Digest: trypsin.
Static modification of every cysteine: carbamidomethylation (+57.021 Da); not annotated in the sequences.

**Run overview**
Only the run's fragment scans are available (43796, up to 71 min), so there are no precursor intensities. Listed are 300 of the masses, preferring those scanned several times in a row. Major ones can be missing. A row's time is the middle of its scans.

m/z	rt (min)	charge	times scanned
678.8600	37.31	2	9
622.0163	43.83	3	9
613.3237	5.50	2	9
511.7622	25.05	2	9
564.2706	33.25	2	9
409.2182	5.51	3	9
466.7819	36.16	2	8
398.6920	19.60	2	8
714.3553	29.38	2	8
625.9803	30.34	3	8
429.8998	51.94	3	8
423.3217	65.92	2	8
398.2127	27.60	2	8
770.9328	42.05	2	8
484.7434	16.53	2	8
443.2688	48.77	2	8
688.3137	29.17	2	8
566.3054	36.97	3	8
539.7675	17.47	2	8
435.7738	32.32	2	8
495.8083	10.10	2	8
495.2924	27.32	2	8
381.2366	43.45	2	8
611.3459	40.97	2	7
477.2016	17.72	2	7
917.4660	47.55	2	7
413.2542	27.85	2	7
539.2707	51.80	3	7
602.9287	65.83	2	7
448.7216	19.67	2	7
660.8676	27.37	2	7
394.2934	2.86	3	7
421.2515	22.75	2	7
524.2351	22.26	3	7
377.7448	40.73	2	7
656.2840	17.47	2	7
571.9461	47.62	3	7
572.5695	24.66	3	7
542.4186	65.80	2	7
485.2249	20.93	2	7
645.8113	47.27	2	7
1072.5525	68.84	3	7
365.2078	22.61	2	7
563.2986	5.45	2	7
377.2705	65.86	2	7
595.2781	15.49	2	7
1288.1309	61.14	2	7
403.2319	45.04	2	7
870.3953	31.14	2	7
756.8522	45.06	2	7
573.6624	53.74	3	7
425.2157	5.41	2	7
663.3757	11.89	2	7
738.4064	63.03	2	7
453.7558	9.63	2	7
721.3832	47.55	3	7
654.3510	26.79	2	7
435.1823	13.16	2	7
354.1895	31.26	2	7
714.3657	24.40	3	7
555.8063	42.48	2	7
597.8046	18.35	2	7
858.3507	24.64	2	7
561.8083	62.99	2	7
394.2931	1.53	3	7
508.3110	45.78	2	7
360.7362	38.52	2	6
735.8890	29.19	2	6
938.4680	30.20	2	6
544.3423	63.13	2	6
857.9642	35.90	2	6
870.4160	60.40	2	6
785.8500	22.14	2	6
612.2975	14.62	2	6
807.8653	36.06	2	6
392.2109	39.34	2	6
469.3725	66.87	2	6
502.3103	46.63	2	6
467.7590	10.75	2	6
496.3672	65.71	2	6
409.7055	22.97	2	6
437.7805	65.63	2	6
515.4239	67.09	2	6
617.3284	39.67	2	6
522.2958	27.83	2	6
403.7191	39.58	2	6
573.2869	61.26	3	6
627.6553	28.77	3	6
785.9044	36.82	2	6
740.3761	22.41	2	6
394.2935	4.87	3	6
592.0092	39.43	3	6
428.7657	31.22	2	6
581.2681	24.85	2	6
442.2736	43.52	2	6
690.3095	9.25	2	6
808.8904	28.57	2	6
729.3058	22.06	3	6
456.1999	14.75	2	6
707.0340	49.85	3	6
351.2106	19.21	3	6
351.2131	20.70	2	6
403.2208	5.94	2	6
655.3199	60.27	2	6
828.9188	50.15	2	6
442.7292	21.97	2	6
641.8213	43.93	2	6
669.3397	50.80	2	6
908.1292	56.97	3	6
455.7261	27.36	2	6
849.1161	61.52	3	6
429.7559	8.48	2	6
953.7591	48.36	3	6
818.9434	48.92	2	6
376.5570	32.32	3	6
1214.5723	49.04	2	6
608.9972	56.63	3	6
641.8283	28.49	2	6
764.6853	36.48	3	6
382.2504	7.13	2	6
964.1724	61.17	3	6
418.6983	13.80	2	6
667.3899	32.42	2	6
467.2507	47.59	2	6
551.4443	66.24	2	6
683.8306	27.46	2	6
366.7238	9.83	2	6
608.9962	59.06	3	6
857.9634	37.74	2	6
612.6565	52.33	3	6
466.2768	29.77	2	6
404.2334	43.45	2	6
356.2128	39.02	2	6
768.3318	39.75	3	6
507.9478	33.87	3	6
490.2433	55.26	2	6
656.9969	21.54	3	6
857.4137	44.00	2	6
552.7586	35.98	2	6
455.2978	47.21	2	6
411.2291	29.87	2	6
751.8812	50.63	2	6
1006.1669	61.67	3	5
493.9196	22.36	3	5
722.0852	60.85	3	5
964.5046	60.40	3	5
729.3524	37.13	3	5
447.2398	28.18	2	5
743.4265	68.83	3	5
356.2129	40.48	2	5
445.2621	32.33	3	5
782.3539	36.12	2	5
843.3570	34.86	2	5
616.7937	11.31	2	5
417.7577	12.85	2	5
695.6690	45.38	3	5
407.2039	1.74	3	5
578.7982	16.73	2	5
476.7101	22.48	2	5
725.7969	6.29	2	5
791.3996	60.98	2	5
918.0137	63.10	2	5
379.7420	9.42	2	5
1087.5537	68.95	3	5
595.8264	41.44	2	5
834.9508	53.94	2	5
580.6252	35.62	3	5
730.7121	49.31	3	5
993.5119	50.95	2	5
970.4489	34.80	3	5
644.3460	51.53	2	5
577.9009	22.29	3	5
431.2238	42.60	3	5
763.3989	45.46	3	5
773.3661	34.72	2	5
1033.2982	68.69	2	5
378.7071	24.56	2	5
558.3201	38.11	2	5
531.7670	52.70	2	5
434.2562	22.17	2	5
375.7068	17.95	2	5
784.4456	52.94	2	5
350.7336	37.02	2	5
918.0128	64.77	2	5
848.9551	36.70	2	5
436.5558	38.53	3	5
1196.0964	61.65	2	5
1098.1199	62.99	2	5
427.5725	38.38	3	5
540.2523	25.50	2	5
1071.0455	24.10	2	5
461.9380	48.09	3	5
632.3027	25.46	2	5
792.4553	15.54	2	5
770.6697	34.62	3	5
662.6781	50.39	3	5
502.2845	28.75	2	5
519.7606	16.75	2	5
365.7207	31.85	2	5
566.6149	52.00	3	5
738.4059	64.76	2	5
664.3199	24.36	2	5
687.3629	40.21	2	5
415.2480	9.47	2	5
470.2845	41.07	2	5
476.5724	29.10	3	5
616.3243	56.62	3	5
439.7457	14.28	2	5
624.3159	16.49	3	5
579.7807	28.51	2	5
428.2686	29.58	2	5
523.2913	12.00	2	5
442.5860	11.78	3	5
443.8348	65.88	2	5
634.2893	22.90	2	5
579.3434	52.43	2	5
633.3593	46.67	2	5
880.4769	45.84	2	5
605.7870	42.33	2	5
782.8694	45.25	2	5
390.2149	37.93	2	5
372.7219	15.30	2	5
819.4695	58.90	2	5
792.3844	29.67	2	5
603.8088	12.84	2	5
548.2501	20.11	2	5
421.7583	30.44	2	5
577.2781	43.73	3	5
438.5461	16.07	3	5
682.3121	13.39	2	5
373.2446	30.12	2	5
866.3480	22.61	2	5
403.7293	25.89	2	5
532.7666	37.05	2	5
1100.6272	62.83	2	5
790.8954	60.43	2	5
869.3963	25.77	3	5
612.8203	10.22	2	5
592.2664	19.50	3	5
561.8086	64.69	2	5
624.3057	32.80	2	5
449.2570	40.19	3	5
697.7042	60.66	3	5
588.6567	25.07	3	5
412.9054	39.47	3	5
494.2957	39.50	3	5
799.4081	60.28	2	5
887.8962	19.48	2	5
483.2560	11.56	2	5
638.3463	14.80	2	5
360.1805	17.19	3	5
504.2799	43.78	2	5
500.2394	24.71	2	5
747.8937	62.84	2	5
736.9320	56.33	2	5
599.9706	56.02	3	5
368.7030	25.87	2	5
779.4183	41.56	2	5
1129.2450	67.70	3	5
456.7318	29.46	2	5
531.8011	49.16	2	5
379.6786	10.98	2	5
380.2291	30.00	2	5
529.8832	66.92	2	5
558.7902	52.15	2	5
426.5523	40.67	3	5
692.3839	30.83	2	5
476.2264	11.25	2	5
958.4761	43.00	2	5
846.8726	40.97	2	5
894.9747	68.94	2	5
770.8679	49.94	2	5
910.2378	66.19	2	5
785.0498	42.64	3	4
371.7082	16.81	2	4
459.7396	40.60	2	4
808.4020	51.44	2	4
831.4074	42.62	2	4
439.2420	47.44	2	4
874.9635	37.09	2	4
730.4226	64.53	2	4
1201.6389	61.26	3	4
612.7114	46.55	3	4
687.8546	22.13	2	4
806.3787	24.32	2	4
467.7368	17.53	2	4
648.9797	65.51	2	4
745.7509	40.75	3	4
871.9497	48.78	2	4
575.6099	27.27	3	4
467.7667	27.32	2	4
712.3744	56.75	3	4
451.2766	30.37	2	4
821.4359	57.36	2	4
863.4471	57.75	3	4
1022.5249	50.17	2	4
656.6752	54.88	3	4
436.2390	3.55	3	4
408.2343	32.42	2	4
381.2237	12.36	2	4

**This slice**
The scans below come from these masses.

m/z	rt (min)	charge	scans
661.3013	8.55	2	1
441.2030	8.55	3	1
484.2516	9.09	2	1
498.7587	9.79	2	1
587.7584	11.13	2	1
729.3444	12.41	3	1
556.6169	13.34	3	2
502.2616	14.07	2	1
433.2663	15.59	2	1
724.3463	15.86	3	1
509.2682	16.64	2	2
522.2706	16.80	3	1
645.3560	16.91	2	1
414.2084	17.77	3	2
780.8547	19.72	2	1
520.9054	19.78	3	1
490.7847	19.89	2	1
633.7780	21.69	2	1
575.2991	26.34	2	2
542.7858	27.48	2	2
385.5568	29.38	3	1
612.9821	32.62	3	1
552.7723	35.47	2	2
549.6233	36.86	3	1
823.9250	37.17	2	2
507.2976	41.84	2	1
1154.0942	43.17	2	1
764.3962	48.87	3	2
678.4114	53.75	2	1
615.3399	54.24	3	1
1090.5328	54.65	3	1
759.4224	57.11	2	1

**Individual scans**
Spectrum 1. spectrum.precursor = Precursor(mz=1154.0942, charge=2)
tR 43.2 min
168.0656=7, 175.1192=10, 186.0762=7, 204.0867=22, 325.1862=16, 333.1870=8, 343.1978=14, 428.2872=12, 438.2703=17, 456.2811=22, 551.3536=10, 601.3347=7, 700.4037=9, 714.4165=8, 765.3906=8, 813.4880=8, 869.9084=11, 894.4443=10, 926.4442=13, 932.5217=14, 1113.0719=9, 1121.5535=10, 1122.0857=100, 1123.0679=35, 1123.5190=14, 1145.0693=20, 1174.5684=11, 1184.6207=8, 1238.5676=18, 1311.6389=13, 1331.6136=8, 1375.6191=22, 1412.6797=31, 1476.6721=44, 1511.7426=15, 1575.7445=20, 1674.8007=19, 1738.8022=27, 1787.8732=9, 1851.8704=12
Annotated peaks:
y1 175.1192
b4-H2O 325.1862
y3 333.1870
b4 343.1978
a5 428.2872
b5-H2O 438.2703
b5 456.2811
b6-H2O 551.3536
b7-H2O 714.4165
y7 765.3906
b8-H2O 813.4880
y15 2+ 869.9084
y8 894.4443
y16 2+ 926.4442
prec-CH4SO 2+ 1122.0857
y10 1123.5190
prec-H2O 2+ 1145.0693
y11-CH4SO 1174.5684
b11 1184.6207
y11 1238.5676
y12 1375.6191
y13-CH4SO 1412.6797
y13 1476.6721
y14-CH4SO 1511.7426
y14 1575.7445
y15-CH4SO 1674.8007
y15 1738.8022
y16 1851.8704
Call: LGATIIYVTHDQTEAM(ox)TLGTR
Est. probability: 90%

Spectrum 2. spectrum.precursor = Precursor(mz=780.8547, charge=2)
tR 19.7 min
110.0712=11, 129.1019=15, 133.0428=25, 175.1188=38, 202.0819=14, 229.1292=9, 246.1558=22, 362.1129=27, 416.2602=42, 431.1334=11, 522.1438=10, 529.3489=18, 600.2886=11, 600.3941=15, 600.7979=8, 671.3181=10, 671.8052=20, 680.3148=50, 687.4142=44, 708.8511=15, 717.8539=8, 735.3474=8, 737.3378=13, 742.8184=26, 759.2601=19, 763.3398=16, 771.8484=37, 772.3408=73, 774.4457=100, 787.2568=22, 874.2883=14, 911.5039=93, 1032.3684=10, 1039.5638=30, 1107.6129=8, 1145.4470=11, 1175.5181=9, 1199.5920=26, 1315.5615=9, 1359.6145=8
Annotated peaks:
imm H 110.0712
imm C(cam) 133.0428
y1 175.1188
b2 202.0819
y2-NH3 229.1292
y2 246.1558
b3 362.1129
y4 416.2602
b4 522.1438
y5 529.3489
y12-H2O 2+ 671.3181
y12-NH3 2+ 671.8052
y12 2+ 680.3148
y7 687.4142
y13 2+ 737.3378
a6 759.2601
prec-H2O 2+ 771.8484
prec-NH3 2+ 772.3408
y8 774.4457
b6 787.2568
b7 874.2883
y9 911.5039
b9 1032.3684
y10 1039.5638
b10 1145.4470
y11 1199.5920
b12 1315.5615
y12 1359.6145
Call: SNCCQHSSALGLAR
Est. probability: 99%

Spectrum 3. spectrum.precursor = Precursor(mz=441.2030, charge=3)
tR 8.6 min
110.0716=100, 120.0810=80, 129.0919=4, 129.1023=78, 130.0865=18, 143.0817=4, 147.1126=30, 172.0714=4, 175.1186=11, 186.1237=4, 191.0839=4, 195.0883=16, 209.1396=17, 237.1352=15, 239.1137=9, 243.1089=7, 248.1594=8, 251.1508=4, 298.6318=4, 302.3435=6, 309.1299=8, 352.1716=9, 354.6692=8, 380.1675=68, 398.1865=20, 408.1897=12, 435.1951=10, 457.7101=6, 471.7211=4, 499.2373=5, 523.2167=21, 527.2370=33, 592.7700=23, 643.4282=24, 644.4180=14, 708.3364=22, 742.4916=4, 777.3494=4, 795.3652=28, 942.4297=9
Annotated peaks:
imm H 110.0716
imm F 120.0810
y1-H2O 129.1023
y1-NH3 130.0865
y1 147.1126
int(GGG) 172.0714
int(GK) 186.1237
b2 195.0883
int(GGGA) 243.1089
y2 248.1594
b7-H2O 2+ 298.6318
b4 309.1299
a5 352.1716
y6 2+ 354.6692
b5 380.1675
y7 2+ 398.1865
y3 408.1897
prec-H2O 3+ 435.1951
b10 2+ 457.7101
y8 2+ 471.7211
a6 499.2373
y4 523.2167
b6 527.2370
y12 2+ 592.7700
y6 708.3364
y7-H2O 777.3494
y7 795.3652
y8 942.4297
Call: HGGGAFSGKDCTK
Est. probability: 99%

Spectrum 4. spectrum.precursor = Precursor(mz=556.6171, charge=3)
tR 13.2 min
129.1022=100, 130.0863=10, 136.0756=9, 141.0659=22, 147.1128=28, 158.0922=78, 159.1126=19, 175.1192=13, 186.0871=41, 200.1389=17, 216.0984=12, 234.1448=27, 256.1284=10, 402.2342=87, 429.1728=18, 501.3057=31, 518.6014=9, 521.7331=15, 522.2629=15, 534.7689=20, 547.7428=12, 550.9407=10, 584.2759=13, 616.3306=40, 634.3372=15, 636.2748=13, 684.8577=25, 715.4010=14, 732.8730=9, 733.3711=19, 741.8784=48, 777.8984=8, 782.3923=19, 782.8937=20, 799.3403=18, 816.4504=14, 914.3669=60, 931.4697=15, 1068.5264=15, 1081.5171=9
Annotated peaks:
y1-H2O 129.1022
y1-NH3 130.0863
y1 147.1128
a2 158.0922
b2 186.0871
int(AK) 200.1389
int(NT) 216.0984
y2 234.1448
int(PAS) 256.1284
y4 402.2342
y5 501.3057
y15 3+ 518.6014
y10 2+ 534.7689
prec-NH3 3+ 550.9407
b11 2+ 584.2759
y6 616.3306
y12 2+ 634.3372
y13 2+ 684.8577
y7 715.4010
y14-H2O 2+ 732.8730
y14-NH3 2+ 733.3711
y14 2+ 741.8784
y8 816.4504
y9 931.4697
y10 1068.5264
Call: NANTAKHDTVDVPASK
Est. probability: 99%

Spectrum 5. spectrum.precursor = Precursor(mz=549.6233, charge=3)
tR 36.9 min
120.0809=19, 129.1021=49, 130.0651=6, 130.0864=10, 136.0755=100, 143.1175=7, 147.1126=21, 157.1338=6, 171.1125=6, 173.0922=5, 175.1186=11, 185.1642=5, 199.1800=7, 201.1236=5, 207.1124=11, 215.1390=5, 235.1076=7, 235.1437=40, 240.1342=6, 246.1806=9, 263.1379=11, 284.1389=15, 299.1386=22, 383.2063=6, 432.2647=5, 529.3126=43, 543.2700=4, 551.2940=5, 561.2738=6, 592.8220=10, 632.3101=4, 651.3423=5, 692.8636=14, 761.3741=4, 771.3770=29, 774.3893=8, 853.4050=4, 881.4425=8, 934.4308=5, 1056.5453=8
Annotated peaks:
y1-H2O 129.1021
y1-NH3 130.0864
imm Y 136.0755
y1 147.1126
int(YA-CO) 207.1124
int(YA) 235.1076
a2 235.1437
y2 246.1806
b2 263.1379
int(PW) 284.1389
int(PWV) 383.2063
y4 529.3126
y10 2+ 592.8220
y12 2+ 692.8636
y13 2+ 774.3893
y9 1056.5453
Call: VYAEKDANNIPWVK
Est. probability: 99%

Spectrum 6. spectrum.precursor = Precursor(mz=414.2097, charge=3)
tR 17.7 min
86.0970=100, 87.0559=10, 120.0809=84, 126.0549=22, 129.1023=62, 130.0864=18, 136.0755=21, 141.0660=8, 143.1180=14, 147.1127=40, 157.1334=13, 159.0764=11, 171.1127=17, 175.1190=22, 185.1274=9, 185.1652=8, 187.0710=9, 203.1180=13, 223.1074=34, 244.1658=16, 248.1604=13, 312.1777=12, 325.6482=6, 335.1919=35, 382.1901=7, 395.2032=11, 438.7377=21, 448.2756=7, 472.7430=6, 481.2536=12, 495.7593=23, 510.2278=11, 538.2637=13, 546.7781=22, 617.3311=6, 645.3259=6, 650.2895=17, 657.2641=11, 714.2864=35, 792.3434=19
Annotated peaks:
imm L/I 86.0970
imm N 87.0559
imm F 120.0809
y1-H2O 129.1023
y1-NH3 130.0864
y1 147.1127
y2 248.1604
y3 335.1919
y4 448.2756
y8-NH3 2+ 472.7430
y8 2+ 481.2536
y9 2+ 546.7781
b6 792.3434
Call: FMRENNISTK as its M+1 isotope
Est. probability: 99%

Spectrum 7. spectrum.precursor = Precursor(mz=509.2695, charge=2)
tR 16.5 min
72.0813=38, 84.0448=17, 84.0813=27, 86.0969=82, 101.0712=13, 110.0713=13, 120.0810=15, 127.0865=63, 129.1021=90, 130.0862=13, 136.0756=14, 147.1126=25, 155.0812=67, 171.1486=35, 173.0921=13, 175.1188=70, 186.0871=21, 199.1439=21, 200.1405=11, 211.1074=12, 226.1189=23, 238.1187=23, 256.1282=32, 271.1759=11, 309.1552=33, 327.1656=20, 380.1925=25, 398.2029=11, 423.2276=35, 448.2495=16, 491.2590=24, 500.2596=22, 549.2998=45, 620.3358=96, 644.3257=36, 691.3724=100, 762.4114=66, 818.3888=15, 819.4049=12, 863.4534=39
Annotated peaks:
imm V 72.0813
a2 127.0865
b2 155.0812
int(TA) 173.0921
y1 175.1188
b3-H2O 238.1187
b3 256.1282
b4-H2O 309.1552
b4 327.1656
b5-H2O 380.1925
b5 398.2029
y9-H2O 2+ 423.2276
y4 448.2495
prec-H2O 2+ 500.2596
y5 549.2998
y6 620.3358
y7 691.3724
y8 762.4114
y9 863.4534
Call: GPTAAATSVSR
Est. probability: 99%

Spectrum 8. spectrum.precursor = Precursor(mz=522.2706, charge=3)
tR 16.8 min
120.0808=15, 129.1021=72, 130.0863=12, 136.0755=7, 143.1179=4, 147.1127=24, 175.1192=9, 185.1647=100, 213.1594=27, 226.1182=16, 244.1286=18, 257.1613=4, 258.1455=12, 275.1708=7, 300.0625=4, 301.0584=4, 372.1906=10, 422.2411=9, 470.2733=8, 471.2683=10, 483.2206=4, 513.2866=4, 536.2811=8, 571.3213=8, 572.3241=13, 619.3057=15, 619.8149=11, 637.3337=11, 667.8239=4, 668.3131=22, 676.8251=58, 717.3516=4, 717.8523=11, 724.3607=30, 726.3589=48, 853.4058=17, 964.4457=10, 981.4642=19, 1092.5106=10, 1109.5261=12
Annotated peaks:
imm F 120.0808
y1-H2O 129.1021
y1-NH3 130.0863
y1 147.1127
a2 185.1647
b2 213.1594
int(DK) 244.1286
y2-H2O 257.1613
y2-NH3 258.1455
y2 275.1708
int(DKQ) 372.1906
y3 422.2411
y4 536.2811
y10 2+ 619.3057
y5 637.3337
y11-H2O 2+ 667.8239
y11-NH3 2+ 668.3131
y11 2+ 676.8251
y12-H2O 2+ 717.3516
y12-NH3 2+ 717.8523
y6 724.3607
y12 2+ 726.3589
y7 853.4058
y8-NH3 964.4457
y8 981.4642
y9 1109.5261
Call: IVDKQQESTNFQK
Est. probability: 99%

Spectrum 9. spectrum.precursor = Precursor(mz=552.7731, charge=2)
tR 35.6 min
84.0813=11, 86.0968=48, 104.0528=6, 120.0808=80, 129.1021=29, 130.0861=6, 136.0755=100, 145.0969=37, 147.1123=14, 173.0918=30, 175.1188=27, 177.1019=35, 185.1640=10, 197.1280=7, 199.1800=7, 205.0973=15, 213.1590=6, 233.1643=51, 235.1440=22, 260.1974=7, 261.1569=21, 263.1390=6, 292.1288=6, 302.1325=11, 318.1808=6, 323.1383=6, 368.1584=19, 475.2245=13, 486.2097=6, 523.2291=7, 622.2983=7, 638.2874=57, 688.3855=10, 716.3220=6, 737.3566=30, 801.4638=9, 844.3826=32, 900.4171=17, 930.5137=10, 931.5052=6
Annotated peaks: -
Call: no confident match
A peptide near this m/z would explain some peaks: GFYVYNADR, 2+, precursor 552.76. Ions: y1 175.1188, b2 205.0973, b3 368.1584, y4 475.2245, y5 638.2874, y6 737.3566, y7 900.4171

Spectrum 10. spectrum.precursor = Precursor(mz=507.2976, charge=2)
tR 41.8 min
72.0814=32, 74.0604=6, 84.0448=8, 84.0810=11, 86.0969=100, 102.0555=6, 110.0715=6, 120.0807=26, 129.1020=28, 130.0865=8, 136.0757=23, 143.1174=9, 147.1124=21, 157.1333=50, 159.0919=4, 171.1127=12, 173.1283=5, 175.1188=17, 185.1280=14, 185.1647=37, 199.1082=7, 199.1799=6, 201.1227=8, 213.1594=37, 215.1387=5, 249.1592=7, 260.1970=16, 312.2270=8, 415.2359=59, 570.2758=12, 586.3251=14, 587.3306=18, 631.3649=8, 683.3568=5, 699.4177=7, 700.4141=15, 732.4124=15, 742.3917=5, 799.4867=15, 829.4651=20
Annotated peaks:
imm T 74.0604
imm E-H2O 84.0448
imm K-NH3 84.0810
imm L/I 86.0969
imm E 102.0555
y1-H2O 129.1020
y1-NH3 130.0865
y1 147.1124
a2 157.1333
int(PT-CO) 171.1127
b2 185.1280
int(PT) 199.1082
y2 260.1970
y7 2+ 415.2359
int(PTELE) 570.2758
y5 631.3649
int(PTELEI) 683.3568
y6 732.4124
y7 829.4651
Call: ALPTELEIK
Est. probability: 90%

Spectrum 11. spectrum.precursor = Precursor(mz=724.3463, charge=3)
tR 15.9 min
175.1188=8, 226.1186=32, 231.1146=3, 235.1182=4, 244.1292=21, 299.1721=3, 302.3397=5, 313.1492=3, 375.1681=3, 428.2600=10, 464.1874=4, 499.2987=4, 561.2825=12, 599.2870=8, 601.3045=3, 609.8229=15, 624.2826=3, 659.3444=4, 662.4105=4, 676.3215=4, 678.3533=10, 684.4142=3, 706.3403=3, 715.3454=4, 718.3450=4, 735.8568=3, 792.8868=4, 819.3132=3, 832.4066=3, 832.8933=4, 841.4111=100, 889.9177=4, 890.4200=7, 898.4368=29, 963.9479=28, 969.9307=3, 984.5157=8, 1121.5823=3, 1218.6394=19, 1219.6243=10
Annotated peaks:
y1 175.1188
b3-H2O 226.1186
int(VM) 231.1146
int(HP) 235.1182
b3 244.1292
b4 375.1681
y4 428.2600
int(PNDH) 464.1874
y5 499.2987
y13-NH3 2+ 601.3045
y13 2+ 609.8229
y14 2+ 678.3533
y7 684.4142
prec-NH3 3+ 718.3450
y15 2+ 735.8568
y16 2+ 792.8868
y17-H2O 2+ 832.4066
y17-NH3 2+ 832.8933
y17 2+ 841.4111
y18-NH3 2+ 889.9177
y18-NH3 2+ iso1 890.4200
y18 2+ 898.4368
y19 2+ 963.9479
b20 2+ 969.9307
y11 984.5157
y12 1121.5823
y13 1218.6394
Call: GSVMNPNDHPHGGGEGKAPVGR as its M+1 isotope
Est. probability: 99%

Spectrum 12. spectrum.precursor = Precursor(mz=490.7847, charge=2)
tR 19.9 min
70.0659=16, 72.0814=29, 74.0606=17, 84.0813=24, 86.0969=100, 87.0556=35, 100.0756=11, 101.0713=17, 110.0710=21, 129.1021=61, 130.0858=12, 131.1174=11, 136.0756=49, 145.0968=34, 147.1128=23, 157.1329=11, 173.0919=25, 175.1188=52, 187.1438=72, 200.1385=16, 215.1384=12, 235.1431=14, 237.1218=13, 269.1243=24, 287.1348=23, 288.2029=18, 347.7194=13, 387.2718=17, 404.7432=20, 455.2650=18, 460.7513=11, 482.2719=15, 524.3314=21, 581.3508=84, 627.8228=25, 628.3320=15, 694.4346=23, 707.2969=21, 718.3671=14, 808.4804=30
Annotated peaks:
imm V 72.0814
imm T 74.0606
imm L/I 86.0969
imm N 87.0556
imm H 110.0710
a2 145.0968
b2 173.0919
y1 175.1188
b3-H2O 269.1243
b3 287.1348
y2 288.2029
y6 2+ 347.7194
y3 387.2718
y7 2+ 404.7432
y8 2+ 455.2650
prec-NH3 2+ 482.2719
y4 524.3314
y5 581.3508
y6 694.4346
y7 808.4804
Call: ATNLGHVIR
Est. probability: 99%

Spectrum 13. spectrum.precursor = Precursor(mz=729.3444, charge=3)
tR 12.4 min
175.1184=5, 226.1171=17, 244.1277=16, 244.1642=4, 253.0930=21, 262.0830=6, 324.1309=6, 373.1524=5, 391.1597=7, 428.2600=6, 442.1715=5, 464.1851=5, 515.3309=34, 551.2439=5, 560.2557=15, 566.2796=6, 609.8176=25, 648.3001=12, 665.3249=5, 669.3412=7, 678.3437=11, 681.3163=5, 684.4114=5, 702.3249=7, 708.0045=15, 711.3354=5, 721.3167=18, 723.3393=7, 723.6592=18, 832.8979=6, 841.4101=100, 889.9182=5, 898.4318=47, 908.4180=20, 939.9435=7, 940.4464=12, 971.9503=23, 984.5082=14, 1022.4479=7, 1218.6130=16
Annotated peaks:
y1 175.1184
b3-H2O 226.1171
b3 244.1277
int(DH) 253.0930
int(M(ox)N) 262.0830
b4-H2O 373.1524
b4 391.1597
y4 428.2600
int(PNDH) 464.1851
y13 2+ 609.8176
y19 3+ 648.3001
y14-H2O 2+ 669.3412
y14 2+ 678.3437
y7 684.4114
prec-CH4SO 3+ 708.0045
prec-H2O 3+ 723.3393
prec-NH3 3+ 723.6592
y17-NH3 2+ 832.8979
y17 2+ 841.4101
y18-NH3 2+ 889.9182
y18 2+ 898.4318
y19-CH4SO 2+ 939.9435
y19-CH4SO 2+ iso1 940.4464
y19 2+ 971.9503
y11 984.5082
y13 1218.6130
Call: GSVM(ox)NPNDHPHGGGEGKAPVGR
Est. probability: 90%

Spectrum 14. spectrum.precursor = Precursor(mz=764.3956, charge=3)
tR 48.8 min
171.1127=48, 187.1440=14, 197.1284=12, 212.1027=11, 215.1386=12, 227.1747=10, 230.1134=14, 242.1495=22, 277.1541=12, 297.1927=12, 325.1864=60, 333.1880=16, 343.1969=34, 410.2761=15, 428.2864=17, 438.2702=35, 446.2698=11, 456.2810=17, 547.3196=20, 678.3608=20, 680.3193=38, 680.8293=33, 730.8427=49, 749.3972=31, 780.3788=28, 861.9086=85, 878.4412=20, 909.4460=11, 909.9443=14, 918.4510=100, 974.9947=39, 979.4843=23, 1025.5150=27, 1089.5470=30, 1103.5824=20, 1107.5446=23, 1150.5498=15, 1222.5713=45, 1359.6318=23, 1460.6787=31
Relative to scan 1, the neutral mass is about 16.01 Da lighter. Shared peaks include that scan's b4, b5 and y3. Moved by the same mass: scan 1's y7 to 749.3972, y8 to 878.4412, y11 to 1222.5713, y12 to 1359.6318, y13 to 1460.6787.
Annotated peaks:
b2 171.1127
int(TI-CO) 187.1440
int(TI-H2O) 197.1284
int(QT-H2O) 212.1027
int(TI) 215.1386
int(II) 227.1747
int(QT) 230.1134
b3 242.1495
int(IY) 277.1541
b4-H2O 325.1864
y3 333.1880
b4 343.1969
a5 428.2864
b5-H2O 438.2702
y4 446.2698
b5 456.2810
y5 547.3196
y6 678.3608
y12 2+ 680.3193
y13 2+ 730.8427
y7 749.3972
y14 2+ 780.3788
y15 2+ 861.9086
y8 878.4412
y16-H2O 2+ 909.4460
y16-NH3 2+ 909.9443
y16 2+ 918.4510
y17 2+ 974.9947
y9 979.4843
y18 2+ 1025.5150
y20 2+ 1089.5470
y10 1107.5446
y11 1222.5713
y12 1359.6318
y13 1460.6787
Call: LGATIIYVTHDQTEAMTLGTR
Est. probability: 99%

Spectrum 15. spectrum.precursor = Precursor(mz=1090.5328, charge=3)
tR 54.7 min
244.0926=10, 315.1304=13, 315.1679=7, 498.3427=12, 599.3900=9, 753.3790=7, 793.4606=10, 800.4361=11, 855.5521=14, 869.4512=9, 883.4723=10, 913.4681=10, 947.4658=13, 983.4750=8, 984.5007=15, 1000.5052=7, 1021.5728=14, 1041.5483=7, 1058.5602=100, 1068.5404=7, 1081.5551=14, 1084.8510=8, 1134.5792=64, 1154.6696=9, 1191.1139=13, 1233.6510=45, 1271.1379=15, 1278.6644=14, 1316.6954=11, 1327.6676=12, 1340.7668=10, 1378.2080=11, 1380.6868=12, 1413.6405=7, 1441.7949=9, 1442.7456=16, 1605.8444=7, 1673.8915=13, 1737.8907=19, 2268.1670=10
Annotated peaks:
b2 244.0926
b3 315.1304
y4 498.3427
y5 599.3900
y7 855.5521
b10-H2O 983.4750
y20 2+ 1134.5792
y10 1154.6696
y21 2+ 1191.1139
y22 2+ 1271.1379
y23 2+ 1327.6676
y12 1340.7668
y24 2+ 1378.2080
y13 1441.7949
y15-H2O 1673.8915
y20 2268.1670
Call: QDAAGATLCIPTAFCSYTGEALDQKTPLLR as its M+1 isotope
Est. probability: 90%

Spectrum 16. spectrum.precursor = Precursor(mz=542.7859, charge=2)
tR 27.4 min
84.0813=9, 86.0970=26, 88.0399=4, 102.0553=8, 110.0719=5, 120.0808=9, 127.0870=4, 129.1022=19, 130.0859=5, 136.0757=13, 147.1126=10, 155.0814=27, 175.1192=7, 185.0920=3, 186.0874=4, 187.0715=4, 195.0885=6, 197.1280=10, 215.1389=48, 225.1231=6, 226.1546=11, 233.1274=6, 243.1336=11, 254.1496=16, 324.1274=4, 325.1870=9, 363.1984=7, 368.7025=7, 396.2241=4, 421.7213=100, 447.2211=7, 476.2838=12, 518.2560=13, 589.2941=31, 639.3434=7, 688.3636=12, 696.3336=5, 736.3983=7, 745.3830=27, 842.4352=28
Annotated peaks:
imm K-NH3 84.0813
imm L/I 86.0970
imm D 88.0399
a1 102.0553
int(PG-CO) 127.0870
y1-H2O 129.1022
y1-NH3 130.0859
y1 147.1126
int(PG) 155.0814
int(AN) 186.0874
a2 215.1389
b2-H2O 225.1231
b2 243.1336
int(PGV) 254.1496
int(PGVA) 325.1870
int(PGVAA) 396.2241
y9 2+ 421.7213
y4 447.2211
y5 518.2560
y6 589.2941
y7 688.3636
y8 745.3830
y9 842.4352
Call: ELPGVAAANDK
Est. probability: 99%

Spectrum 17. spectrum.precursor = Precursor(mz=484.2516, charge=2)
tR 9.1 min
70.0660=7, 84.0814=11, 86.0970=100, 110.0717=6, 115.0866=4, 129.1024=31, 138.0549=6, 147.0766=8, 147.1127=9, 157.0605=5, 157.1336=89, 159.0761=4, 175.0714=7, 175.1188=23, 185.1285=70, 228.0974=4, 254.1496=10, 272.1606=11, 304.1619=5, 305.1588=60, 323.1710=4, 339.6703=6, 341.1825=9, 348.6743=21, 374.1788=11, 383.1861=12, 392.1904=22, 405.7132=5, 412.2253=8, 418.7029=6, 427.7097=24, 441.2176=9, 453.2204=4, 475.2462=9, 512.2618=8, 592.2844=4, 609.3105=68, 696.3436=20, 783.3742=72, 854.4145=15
Annotated peaks:
imm P 70.0660
imm L/I 86.0970
imm H 110.0717
int(SS-CO) 147.0766
int(SS-H2O) 157.0605
a2 157.1336
int(AS) 159.0761
int(SS) 175.0714
y1 175.1188
b2 185.1285
b3-H2O 254.1496
b3 272.1606
y2 304.1619
y5 2+ 305.1588
y6-H2O 2+ 339.6703
b4-H2O 341.1825
y6 2+ 348.6743
y7-H2O 2+ 383.1861
y7 2+ 392.1904
y8-H2O 2+ 418.7029
y8 2+ 427.7097
y3 441.2176
prec-H2O 2+ 475.2462
y4 512.2618
y5-NH3 592.2844
y5 609.3105
y6 696.3436
y7 783.3742
y8 854.4145
Call: LASSPAHER
Est. probability: 99%

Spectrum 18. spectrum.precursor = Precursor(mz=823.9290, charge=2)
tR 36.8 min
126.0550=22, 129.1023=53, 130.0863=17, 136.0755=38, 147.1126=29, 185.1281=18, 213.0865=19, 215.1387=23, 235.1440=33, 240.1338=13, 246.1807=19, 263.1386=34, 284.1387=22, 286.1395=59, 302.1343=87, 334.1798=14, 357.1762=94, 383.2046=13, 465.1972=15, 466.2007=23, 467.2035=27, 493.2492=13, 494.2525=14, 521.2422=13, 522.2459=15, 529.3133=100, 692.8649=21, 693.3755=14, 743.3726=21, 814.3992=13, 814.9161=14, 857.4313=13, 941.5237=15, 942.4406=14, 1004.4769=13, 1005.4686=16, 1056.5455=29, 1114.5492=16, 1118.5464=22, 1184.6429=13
The same neutral mass as scan 5, in a different charge state and at about the same time. Shared peaks include that scan's b2, y1, y2, y4, y9 and y12 2+.
Annotated peaks:
y1-H2O 129.1023
y1-NH3 130.0863
imm Y 136.0755
y1 147.1126
a2 235.1440
y2 246.1807
b2 263.1386
b3 334.1798
int(PWV) 383.2046
y4 529.3133
y12 2+ 692.8649
prec-H2O 2+ 814.9161
y8 941.5237
b9 1005.4686
y9 1056.5455
b10 1118.5464
y10 1184.6429
Call: VYAEKDANNIPWVK
Est. probability: 99%

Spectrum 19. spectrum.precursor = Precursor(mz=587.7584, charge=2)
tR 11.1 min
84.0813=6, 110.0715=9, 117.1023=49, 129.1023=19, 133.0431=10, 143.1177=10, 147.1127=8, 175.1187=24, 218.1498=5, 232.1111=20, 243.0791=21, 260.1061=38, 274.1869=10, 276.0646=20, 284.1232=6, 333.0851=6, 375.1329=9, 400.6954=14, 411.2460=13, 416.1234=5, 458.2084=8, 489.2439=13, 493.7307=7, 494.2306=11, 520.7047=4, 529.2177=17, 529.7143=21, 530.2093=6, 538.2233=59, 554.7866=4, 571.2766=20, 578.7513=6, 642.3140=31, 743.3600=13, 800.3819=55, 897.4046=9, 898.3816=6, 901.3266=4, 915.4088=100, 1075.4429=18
Annotated peaks:
imm H 110.0715
imm C(cam) 133.0431
y1 175.1187
a2 232.1111
b2 260.1061
y2 274.1869
int(CD) 276.0646
int(CDG) 333.0851
b3 375.1329
y7 2+ 400.6954
y3 411.2460
y8 2+ 458.2084
y9-H2O 2+ 529.2177
y9-NH3 2+ 529.7143
y9 2+ 538.2233
y4 571.2766
prec-H2O 2+ 578.7513
y5 642.3140
y6 743.3600
y7 800.3819
y8-H2O 897.4046
y8-NH3 898.3816
b8 901.3266
y8 915.4088
y9 1075.4429
Call: VCDGTACHVR
Est. probability: 99%

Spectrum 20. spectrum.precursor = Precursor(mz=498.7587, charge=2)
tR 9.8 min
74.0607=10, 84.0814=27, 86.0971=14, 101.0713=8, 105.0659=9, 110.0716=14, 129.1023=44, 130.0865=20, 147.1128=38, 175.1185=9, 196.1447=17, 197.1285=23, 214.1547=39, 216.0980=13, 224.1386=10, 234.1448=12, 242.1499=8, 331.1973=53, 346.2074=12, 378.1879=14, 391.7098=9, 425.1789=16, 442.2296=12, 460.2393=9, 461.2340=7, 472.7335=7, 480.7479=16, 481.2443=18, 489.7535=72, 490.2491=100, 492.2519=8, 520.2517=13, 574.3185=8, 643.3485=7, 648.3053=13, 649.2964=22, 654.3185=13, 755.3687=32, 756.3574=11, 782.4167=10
Annotated peaks:
imm T 74.0607
imm K-NH3 84.0814
imm L/I 86.0971
a1 101.0713
imm H 110.0716
y1-H2O 129.1023
y1-NH3 130.0865
y1 147.1128
a2 214.1547
b2-H2O 224.1386
y2 234.1448
b2 242.1499
y3 331.1973
y7 2+ 378.1879
int(TGHE) 425.1789
y4-H2O 442.2296
y4 460.2393
prec-H2O 2+ 489.7535
prec-NH3 2+ 490.2491
b5-NH3 520.2517
b6-H2O 648.3053
b6-NH3 649.2964
y6 654.3185
y7 755.3687
Call: QLTGHEPSK
Est. probability: 99%
Probably mixed in: SQAHLDAGAK, 2+, precursor 499.26. Ions: b2 216.0980, y4 346.2074, y5 461.2340, y6 574.3185, y8 782.4167

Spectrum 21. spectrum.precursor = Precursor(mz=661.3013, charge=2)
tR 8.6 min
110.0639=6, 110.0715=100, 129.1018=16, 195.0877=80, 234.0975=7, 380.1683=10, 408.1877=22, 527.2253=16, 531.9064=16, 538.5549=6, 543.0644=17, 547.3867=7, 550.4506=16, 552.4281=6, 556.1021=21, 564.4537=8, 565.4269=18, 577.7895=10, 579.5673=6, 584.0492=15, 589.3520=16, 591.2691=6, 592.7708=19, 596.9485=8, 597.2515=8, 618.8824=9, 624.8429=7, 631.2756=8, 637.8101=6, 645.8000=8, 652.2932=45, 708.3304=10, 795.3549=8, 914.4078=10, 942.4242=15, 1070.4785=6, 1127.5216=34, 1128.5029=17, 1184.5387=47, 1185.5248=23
The same neutral mass as scan 3, at another charge and at about the same time. Recurring here: scan 3's b2, b5, y3, y6, y7, y8 and y12 2+.
Annotated peaks:
imm H 110.0715
y1-H2O 129.1018
b2 195.0877
b3-H2O 234.0975
b5 380.1683
y3 408.1877
y12 2+ 592.7708
prec-H2O 2+ 652.2932
y6 708.3304
y7 795.3549
b10 914.4078
y8 942.4242
y10 1070.4785
y11 1127.5216
y12 1184.5387
Call: HGGGAFSGKDCTK
Est. probability: 99%

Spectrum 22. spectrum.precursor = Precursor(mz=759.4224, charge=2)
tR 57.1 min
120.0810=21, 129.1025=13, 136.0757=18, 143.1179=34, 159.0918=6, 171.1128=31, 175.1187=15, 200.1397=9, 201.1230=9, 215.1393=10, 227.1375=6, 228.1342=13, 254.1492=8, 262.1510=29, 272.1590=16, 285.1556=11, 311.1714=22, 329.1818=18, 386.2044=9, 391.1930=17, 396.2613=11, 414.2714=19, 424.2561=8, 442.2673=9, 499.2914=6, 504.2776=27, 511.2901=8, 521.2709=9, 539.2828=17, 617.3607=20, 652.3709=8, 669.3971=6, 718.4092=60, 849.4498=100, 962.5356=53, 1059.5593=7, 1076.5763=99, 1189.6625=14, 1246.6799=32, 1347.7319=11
Annotated peaks:
a2 143.1179
b2 171.1128
y1 175.1187
int(LN-CO) 200.1397
int(LT) 215.1393
int(LN) 228.1342
b3-H2O 254.1492
y2 262.1510
b3 272.1590
int(GLN) 285.1556
b4-H2O 311.1714
b4 329.1818
int(TGLN) 386.2044
y3 391.1930
a5 414.2714
b5-H2O 424.2561
b5 442.2673
y4 504.2776
b6-NH3 539.2828
y5 617.3607
b7-NH3 652.3709
b7 669.3971
y6 718.4092
y7 849.4498
y8 962.5356
y9-NH3 1059.5593
y9 1076.5763
y10 1189.6625
y11 1246.6799
y12 1347.7319
Call: GLTGLNLMTILESR
Est. probability: 99%

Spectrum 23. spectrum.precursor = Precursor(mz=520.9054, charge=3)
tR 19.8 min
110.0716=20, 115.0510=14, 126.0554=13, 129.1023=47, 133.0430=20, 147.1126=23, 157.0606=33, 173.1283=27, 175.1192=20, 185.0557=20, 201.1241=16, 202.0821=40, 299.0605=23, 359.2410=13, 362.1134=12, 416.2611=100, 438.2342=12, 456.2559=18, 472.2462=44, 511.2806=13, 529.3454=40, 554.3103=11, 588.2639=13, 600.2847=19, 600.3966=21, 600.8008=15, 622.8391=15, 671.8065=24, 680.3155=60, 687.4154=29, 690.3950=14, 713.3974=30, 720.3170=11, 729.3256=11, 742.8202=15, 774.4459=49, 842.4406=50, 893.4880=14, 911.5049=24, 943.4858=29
The same neutral mass as scan 2, at another charge and at about the same time. Recurring here: that scan's b3, y1, y4, y5, y7, y8, y9 and y12 2+.
Annotated peaks:
imm H 110.0716
imm C(cam) 133.0430
y1 175.1192
b2-NH3 185.0557
b2 202.0821
y3 359.2410
b3 362.1134
y4 416.2611
y9 2+ 456.2559
y10-H2O 2+ 511.2806
y5 529.3454
y12-NH3 2+ 671.8065
y12 2+ 680.3155
y7 687.4154
y8 774.4459
y9-H2O 893.4880
y9 911.5049
Call: SNCCQHSSALGLAR
Est. probability: 99%
Probably mixed in: VTEFKYGAK, 2+, precursor 521.78. Ions: y1 147.1126, b2 201.1241, y4 438.2342, y6 713.3974, y7 842.4406, y8 943.4858

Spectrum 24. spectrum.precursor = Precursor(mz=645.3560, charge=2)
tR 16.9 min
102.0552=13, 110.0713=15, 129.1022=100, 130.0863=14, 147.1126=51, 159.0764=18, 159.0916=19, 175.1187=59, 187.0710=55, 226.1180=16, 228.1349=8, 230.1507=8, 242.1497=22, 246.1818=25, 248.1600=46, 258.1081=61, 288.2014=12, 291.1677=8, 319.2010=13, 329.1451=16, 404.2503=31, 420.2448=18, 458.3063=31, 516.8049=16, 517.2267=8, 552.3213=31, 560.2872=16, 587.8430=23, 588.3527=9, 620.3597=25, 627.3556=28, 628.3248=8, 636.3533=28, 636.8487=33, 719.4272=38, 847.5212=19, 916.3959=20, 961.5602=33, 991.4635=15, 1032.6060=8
Annotated peaks:
y1-H2O 129.1022
y1-NH3 130.0863
y1 147.1126
a2 159.0764
b2 187.0710
y2-H2O 230.1507
y2 248.1600
b3 258.1081
b4 329.1451
y4 420.2448
y10 2+ 516.8049
y11 2+ 552.3213
y12 2+ 587.8430
y6 620.3597
prec-H2O 2+ 636.3533
prec-NH3 2+ 636.8487
y7 719.4272
y8 847.5212
y9 961.5602
y10 1032.6060
Call: DAAANKVTVTATK
Est. probability: 99%

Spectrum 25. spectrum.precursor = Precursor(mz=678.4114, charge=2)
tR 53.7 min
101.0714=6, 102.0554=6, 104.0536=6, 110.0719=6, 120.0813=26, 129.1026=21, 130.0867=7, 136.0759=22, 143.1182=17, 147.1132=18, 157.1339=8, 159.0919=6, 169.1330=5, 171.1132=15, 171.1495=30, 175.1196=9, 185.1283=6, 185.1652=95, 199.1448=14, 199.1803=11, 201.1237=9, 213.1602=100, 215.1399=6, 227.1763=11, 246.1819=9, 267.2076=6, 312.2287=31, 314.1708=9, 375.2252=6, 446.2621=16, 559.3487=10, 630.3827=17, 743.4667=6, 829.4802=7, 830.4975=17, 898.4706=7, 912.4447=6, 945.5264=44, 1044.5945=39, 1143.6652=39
Annotated peaks:
imm E 102.0554
y1-H2O 129.1026
y1-NH3 130.0867
y1 147.1132
int(LA-CO) 157.1339
int(VV-CO) 171.1495
int(LA) 185.1283
a2 185.1652
int(VV) 199.1448
int(SL) 201.1237
b2 213.1602
y2 246.1819
b3 312.2287
int(VVD) 314.1708
y3 375.2252
y4 446.2621
y5 559.3487
y6 630.3827
y7 743.4667
y8 830.4975
y9 945.5264
y10 1044.5945
y11 1143.6652
Call: LVVVDSLALAEVK
Est. probability: 99%

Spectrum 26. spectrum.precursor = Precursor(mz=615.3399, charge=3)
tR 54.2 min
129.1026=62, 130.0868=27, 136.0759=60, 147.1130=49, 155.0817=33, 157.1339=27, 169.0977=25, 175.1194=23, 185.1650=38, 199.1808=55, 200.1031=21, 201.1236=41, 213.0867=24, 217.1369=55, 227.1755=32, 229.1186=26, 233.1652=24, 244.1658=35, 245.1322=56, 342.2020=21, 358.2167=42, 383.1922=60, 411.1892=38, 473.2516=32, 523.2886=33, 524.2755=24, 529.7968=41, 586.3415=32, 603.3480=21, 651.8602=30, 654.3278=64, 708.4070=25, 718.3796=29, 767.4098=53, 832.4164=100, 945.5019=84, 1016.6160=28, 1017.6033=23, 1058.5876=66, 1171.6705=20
Annotated peaks:
y1-H2O 129.1026
y1-NH3 130.0868
y1 147.1130
int(II-CO) 199.1808
b2 200.1031
y2-NH3 201.1236
int(IM-CO) 217.1369
int(II) 227.1755
int(DI) 229.1186
int(IM) 245.1322
int(DII) 342.2020
int(IIM) 358.2167
b4-NH3 411.1892
y8 2+ 473.2516
b5-H2O 523.2886
b5-NH3 524.2755
y9 2+ 529.7968
y10 2+ 586.3415
y5 603.3480
y11 2+ 651.8602
b6-H2O 654.3278
y12 2+ 708.4070
y6 718.3796
b7-H2O 767.4098
y7 832.4164
y8 945.5019
y9 1058.5876
y10 1171.6705
Call: QADIIMILINDEKQAK as its M+1 isotope
Est. probability: 99%

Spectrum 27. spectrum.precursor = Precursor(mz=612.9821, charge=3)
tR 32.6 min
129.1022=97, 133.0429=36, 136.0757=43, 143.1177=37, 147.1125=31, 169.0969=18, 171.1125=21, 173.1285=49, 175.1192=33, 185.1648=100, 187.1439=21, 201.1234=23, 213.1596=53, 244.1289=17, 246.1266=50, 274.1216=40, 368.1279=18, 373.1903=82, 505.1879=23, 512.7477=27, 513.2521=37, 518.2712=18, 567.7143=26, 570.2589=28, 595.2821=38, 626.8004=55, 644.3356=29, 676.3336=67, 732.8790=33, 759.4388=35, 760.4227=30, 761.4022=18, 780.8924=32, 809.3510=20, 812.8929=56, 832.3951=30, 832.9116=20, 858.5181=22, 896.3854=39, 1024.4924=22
Annotated peaks:
imm C(cam) 133.0429
y1 175.1192
a2 185.1648
b2 213.1596
int(DK) 244.1289
int(CL-CO) 246.1266
int(CL) 274.1216
b3 373.1903
y10 2+ 512.7477
y5 518.2712
y11 2+ 570.2589
y12 2+ 626.8004
y13-CH4SO 2+ 644.3356
y13 2+ 676.3336
y14 2+ 732.8790
y15-CH4SO 2+ 780.8924
y8 809.3510
y15 2+ 812.8929
y9-CH4SO 832.3951
y9 896.3854
y10 1024.4924
Call: IVCLVLDKSGSM(ox)ATGNR
Est. probability: 99%

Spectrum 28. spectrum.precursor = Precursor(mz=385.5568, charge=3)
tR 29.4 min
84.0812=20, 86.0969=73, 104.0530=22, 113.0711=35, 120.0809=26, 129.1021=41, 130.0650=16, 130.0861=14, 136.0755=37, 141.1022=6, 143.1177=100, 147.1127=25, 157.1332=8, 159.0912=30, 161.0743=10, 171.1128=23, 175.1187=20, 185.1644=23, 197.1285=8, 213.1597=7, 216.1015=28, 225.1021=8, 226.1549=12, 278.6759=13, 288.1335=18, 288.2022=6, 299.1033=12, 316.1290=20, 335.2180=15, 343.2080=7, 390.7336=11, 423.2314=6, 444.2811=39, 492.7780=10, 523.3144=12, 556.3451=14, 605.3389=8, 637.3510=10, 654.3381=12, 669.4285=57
Annotated peaks:
imm K-NH3 84.0812
imm L/I 86.0969
y1-H2O 129.1021
y1-NH3 130.0861
a2 143.1177
y1 147.1127
imm W 159.0912
b2 171.1128
int(PK) 226.1549
int(WE-CO) 288.1335
int(WE) 316.1290
y6 2+ 335.2180
y7-H2O 2+ 390.7336
y4 444.2811
y8 2+ 492.7780
y6 669.4285
Call: AVWEPKPSLK
Est. probability: 90%

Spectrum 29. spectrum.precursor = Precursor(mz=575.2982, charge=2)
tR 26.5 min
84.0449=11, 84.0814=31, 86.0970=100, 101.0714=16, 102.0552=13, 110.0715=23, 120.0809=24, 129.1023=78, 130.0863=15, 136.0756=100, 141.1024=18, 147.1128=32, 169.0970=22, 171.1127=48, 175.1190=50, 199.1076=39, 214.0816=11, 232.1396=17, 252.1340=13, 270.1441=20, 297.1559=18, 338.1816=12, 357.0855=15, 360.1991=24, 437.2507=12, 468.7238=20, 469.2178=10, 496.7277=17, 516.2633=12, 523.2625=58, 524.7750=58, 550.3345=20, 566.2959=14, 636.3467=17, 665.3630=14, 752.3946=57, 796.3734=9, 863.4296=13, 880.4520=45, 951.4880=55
Annotated peaks:
imm Q-NH3 84.0449
imm L/I 86.0970
imm Q 101.0714
imm Y 136.0756
int(PA-CO) 141.1024
int(PA) 169.0970
a2 171.1127
y1 175.1190
b2 199.1076
b3-H2O 252.1340
b3 270.1441
int(PAQ) 297.1559
y2 338.1816
y3 437.2507
y9-NH3 2+ 516.2633
y9 2+ 524.7750
y4 550.3345
prec-H2O 2+ 566.2959
y5 665.3630
y6 752.3946
y7-NH3 863.4296
y7 880.4520
y8 951.4880
Call: TPAQSDIVYR
Est. probability: 99%

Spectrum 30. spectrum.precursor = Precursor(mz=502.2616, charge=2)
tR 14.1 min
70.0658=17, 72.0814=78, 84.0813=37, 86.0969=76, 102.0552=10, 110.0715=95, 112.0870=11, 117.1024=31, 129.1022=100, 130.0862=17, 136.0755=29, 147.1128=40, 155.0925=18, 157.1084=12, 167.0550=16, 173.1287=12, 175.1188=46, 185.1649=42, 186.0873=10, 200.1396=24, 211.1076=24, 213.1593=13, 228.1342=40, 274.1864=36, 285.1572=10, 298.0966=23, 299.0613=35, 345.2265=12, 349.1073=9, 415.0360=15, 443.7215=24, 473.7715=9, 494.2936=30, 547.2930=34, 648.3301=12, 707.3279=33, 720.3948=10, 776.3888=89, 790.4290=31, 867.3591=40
Annotated peaks:
imm V 72.0814
imm R-NH3 112.0870
y1-H2O 157.1084
y1 175.1188
a2 200.1396
b2-NH3 211.1076
b2 228.1342
b3 285.1572
y3 345.2265
y9-H2O 2+ 443.7215
y6 648.3301
y8 776.3888
Call: VQGATSDVAR
Est. probability: 99%

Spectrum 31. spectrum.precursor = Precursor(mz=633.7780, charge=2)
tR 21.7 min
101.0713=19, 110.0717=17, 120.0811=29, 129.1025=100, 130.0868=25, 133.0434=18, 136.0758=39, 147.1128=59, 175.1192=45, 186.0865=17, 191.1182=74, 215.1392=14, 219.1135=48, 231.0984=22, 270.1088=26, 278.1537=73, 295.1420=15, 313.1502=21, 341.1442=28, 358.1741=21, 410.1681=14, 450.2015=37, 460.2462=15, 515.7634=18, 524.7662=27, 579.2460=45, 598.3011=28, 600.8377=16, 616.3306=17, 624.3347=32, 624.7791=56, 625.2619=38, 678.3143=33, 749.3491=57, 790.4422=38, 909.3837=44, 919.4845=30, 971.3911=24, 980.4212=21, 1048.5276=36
Annotated peaks:
a1 101.0713
y1-H2O 129.1025
y1-NH3 130.0868
imm C(cam) 133.0434
y1 147.1128
b2 186.0865
b3-NH3 270.1088
y2 278.1537
b4-NH3 341.1442
b4 358.1741
y4 450.2015
y5 579.2460
prec-H2O 2+ 624.7791
prec-NH3 2+ 625.2619
y6 678.3143
y7 749.3491
y8 909.3837
b10-H2O 971.3911
y9 980.4212
Call: QGTACAVEGDMK
Est. probability: 99%

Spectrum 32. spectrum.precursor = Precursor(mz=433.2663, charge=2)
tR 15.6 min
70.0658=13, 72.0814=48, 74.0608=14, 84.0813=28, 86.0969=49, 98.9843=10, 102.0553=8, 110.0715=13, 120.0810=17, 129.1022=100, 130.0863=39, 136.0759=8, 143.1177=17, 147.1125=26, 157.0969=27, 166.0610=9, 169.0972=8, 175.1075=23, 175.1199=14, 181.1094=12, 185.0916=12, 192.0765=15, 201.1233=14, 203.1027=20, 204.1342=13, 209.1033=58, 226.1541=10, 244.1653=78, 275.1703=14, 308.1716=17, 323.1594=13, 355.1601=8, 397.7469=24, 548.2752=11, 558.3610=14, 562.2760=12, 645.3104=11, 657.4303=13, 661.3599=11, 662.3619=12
Annotated peaks:
imm V 72.0814
imm K-NH3 84.0813
imm L/I 86.0969
imm H 110.0715
y1-H2O 129.1022
y1-NH3 130.0863
y1 147.1125
a2 181.1094
y2 204.1342
b2 209.1033
y3 275.1703
b3 308.1716
y8 2+ 397.7469
y6 558.3610
y7 657.4303
Call: AHVIAVAGK
Est. probability: 99%

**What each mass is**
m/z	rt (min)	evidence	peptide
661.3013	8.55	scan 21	HGGGAFSGKDCTK
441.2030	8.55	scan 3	HGGGAFSGKDCTK
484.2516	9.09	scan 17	LASSPAHER
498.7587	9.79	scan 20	QLTGHEPSK
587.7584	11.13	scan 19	VCDGTACHVR
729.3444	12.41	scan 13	GSVM(ox)NPNDHPHGGGEGKAPVGR
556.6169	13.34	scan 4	NANTAKHDTVDVPASK
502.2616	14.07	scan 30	VQGATSDVAR
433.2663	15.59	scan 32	AHVIAVAGK
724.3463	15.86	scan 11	GSVMNPNDHPHGGGEGKAPVGR as its M+1 isotope
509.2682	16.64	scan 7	GPTAAATSVSR
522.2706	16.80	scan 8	IVDKQQESTNFQK
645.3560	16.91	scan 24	DAAANKVTVTATK
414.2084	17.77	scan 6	FMRENNISTK as its M+1 isotope
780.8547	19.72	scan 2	SNCCQHSSALGLAR
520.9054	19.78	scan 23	SNCCQHSSALGLAR
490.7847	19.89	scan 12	ATNLGHVIR
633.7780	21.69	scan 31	QGTACAVEGDMK
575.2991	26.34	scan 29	TPAQSDIVYR
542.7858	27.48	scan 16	ELPGVAAANDK
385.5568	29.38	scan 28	AVWEPKPSLK
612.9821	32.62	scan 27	IVCLVLDKSGSM(ox)ATGNR
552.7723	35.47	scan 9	no label
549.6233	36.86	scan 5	VYAEKDANNIPWVK
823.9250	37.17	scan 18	VYAEKDANNIPWVK
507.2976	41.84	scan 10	ALPTELEIK
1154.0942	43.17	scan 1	LGATIIYVTHDQTEAM(ox)TLGTR
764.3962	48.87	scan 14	LGATIIYVTHDQTEAMTLGTR
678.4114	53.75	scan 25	LVVVDSLALAEVK
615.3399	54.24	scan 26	QADIIMILINDEKQAK as its M+1 isotope
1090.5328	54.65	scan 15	QDAAGATLCIPTAFCSYTGEALDQKTPLLR as its M+1 isotope
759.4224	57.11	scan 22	GLTGLNLMTILESR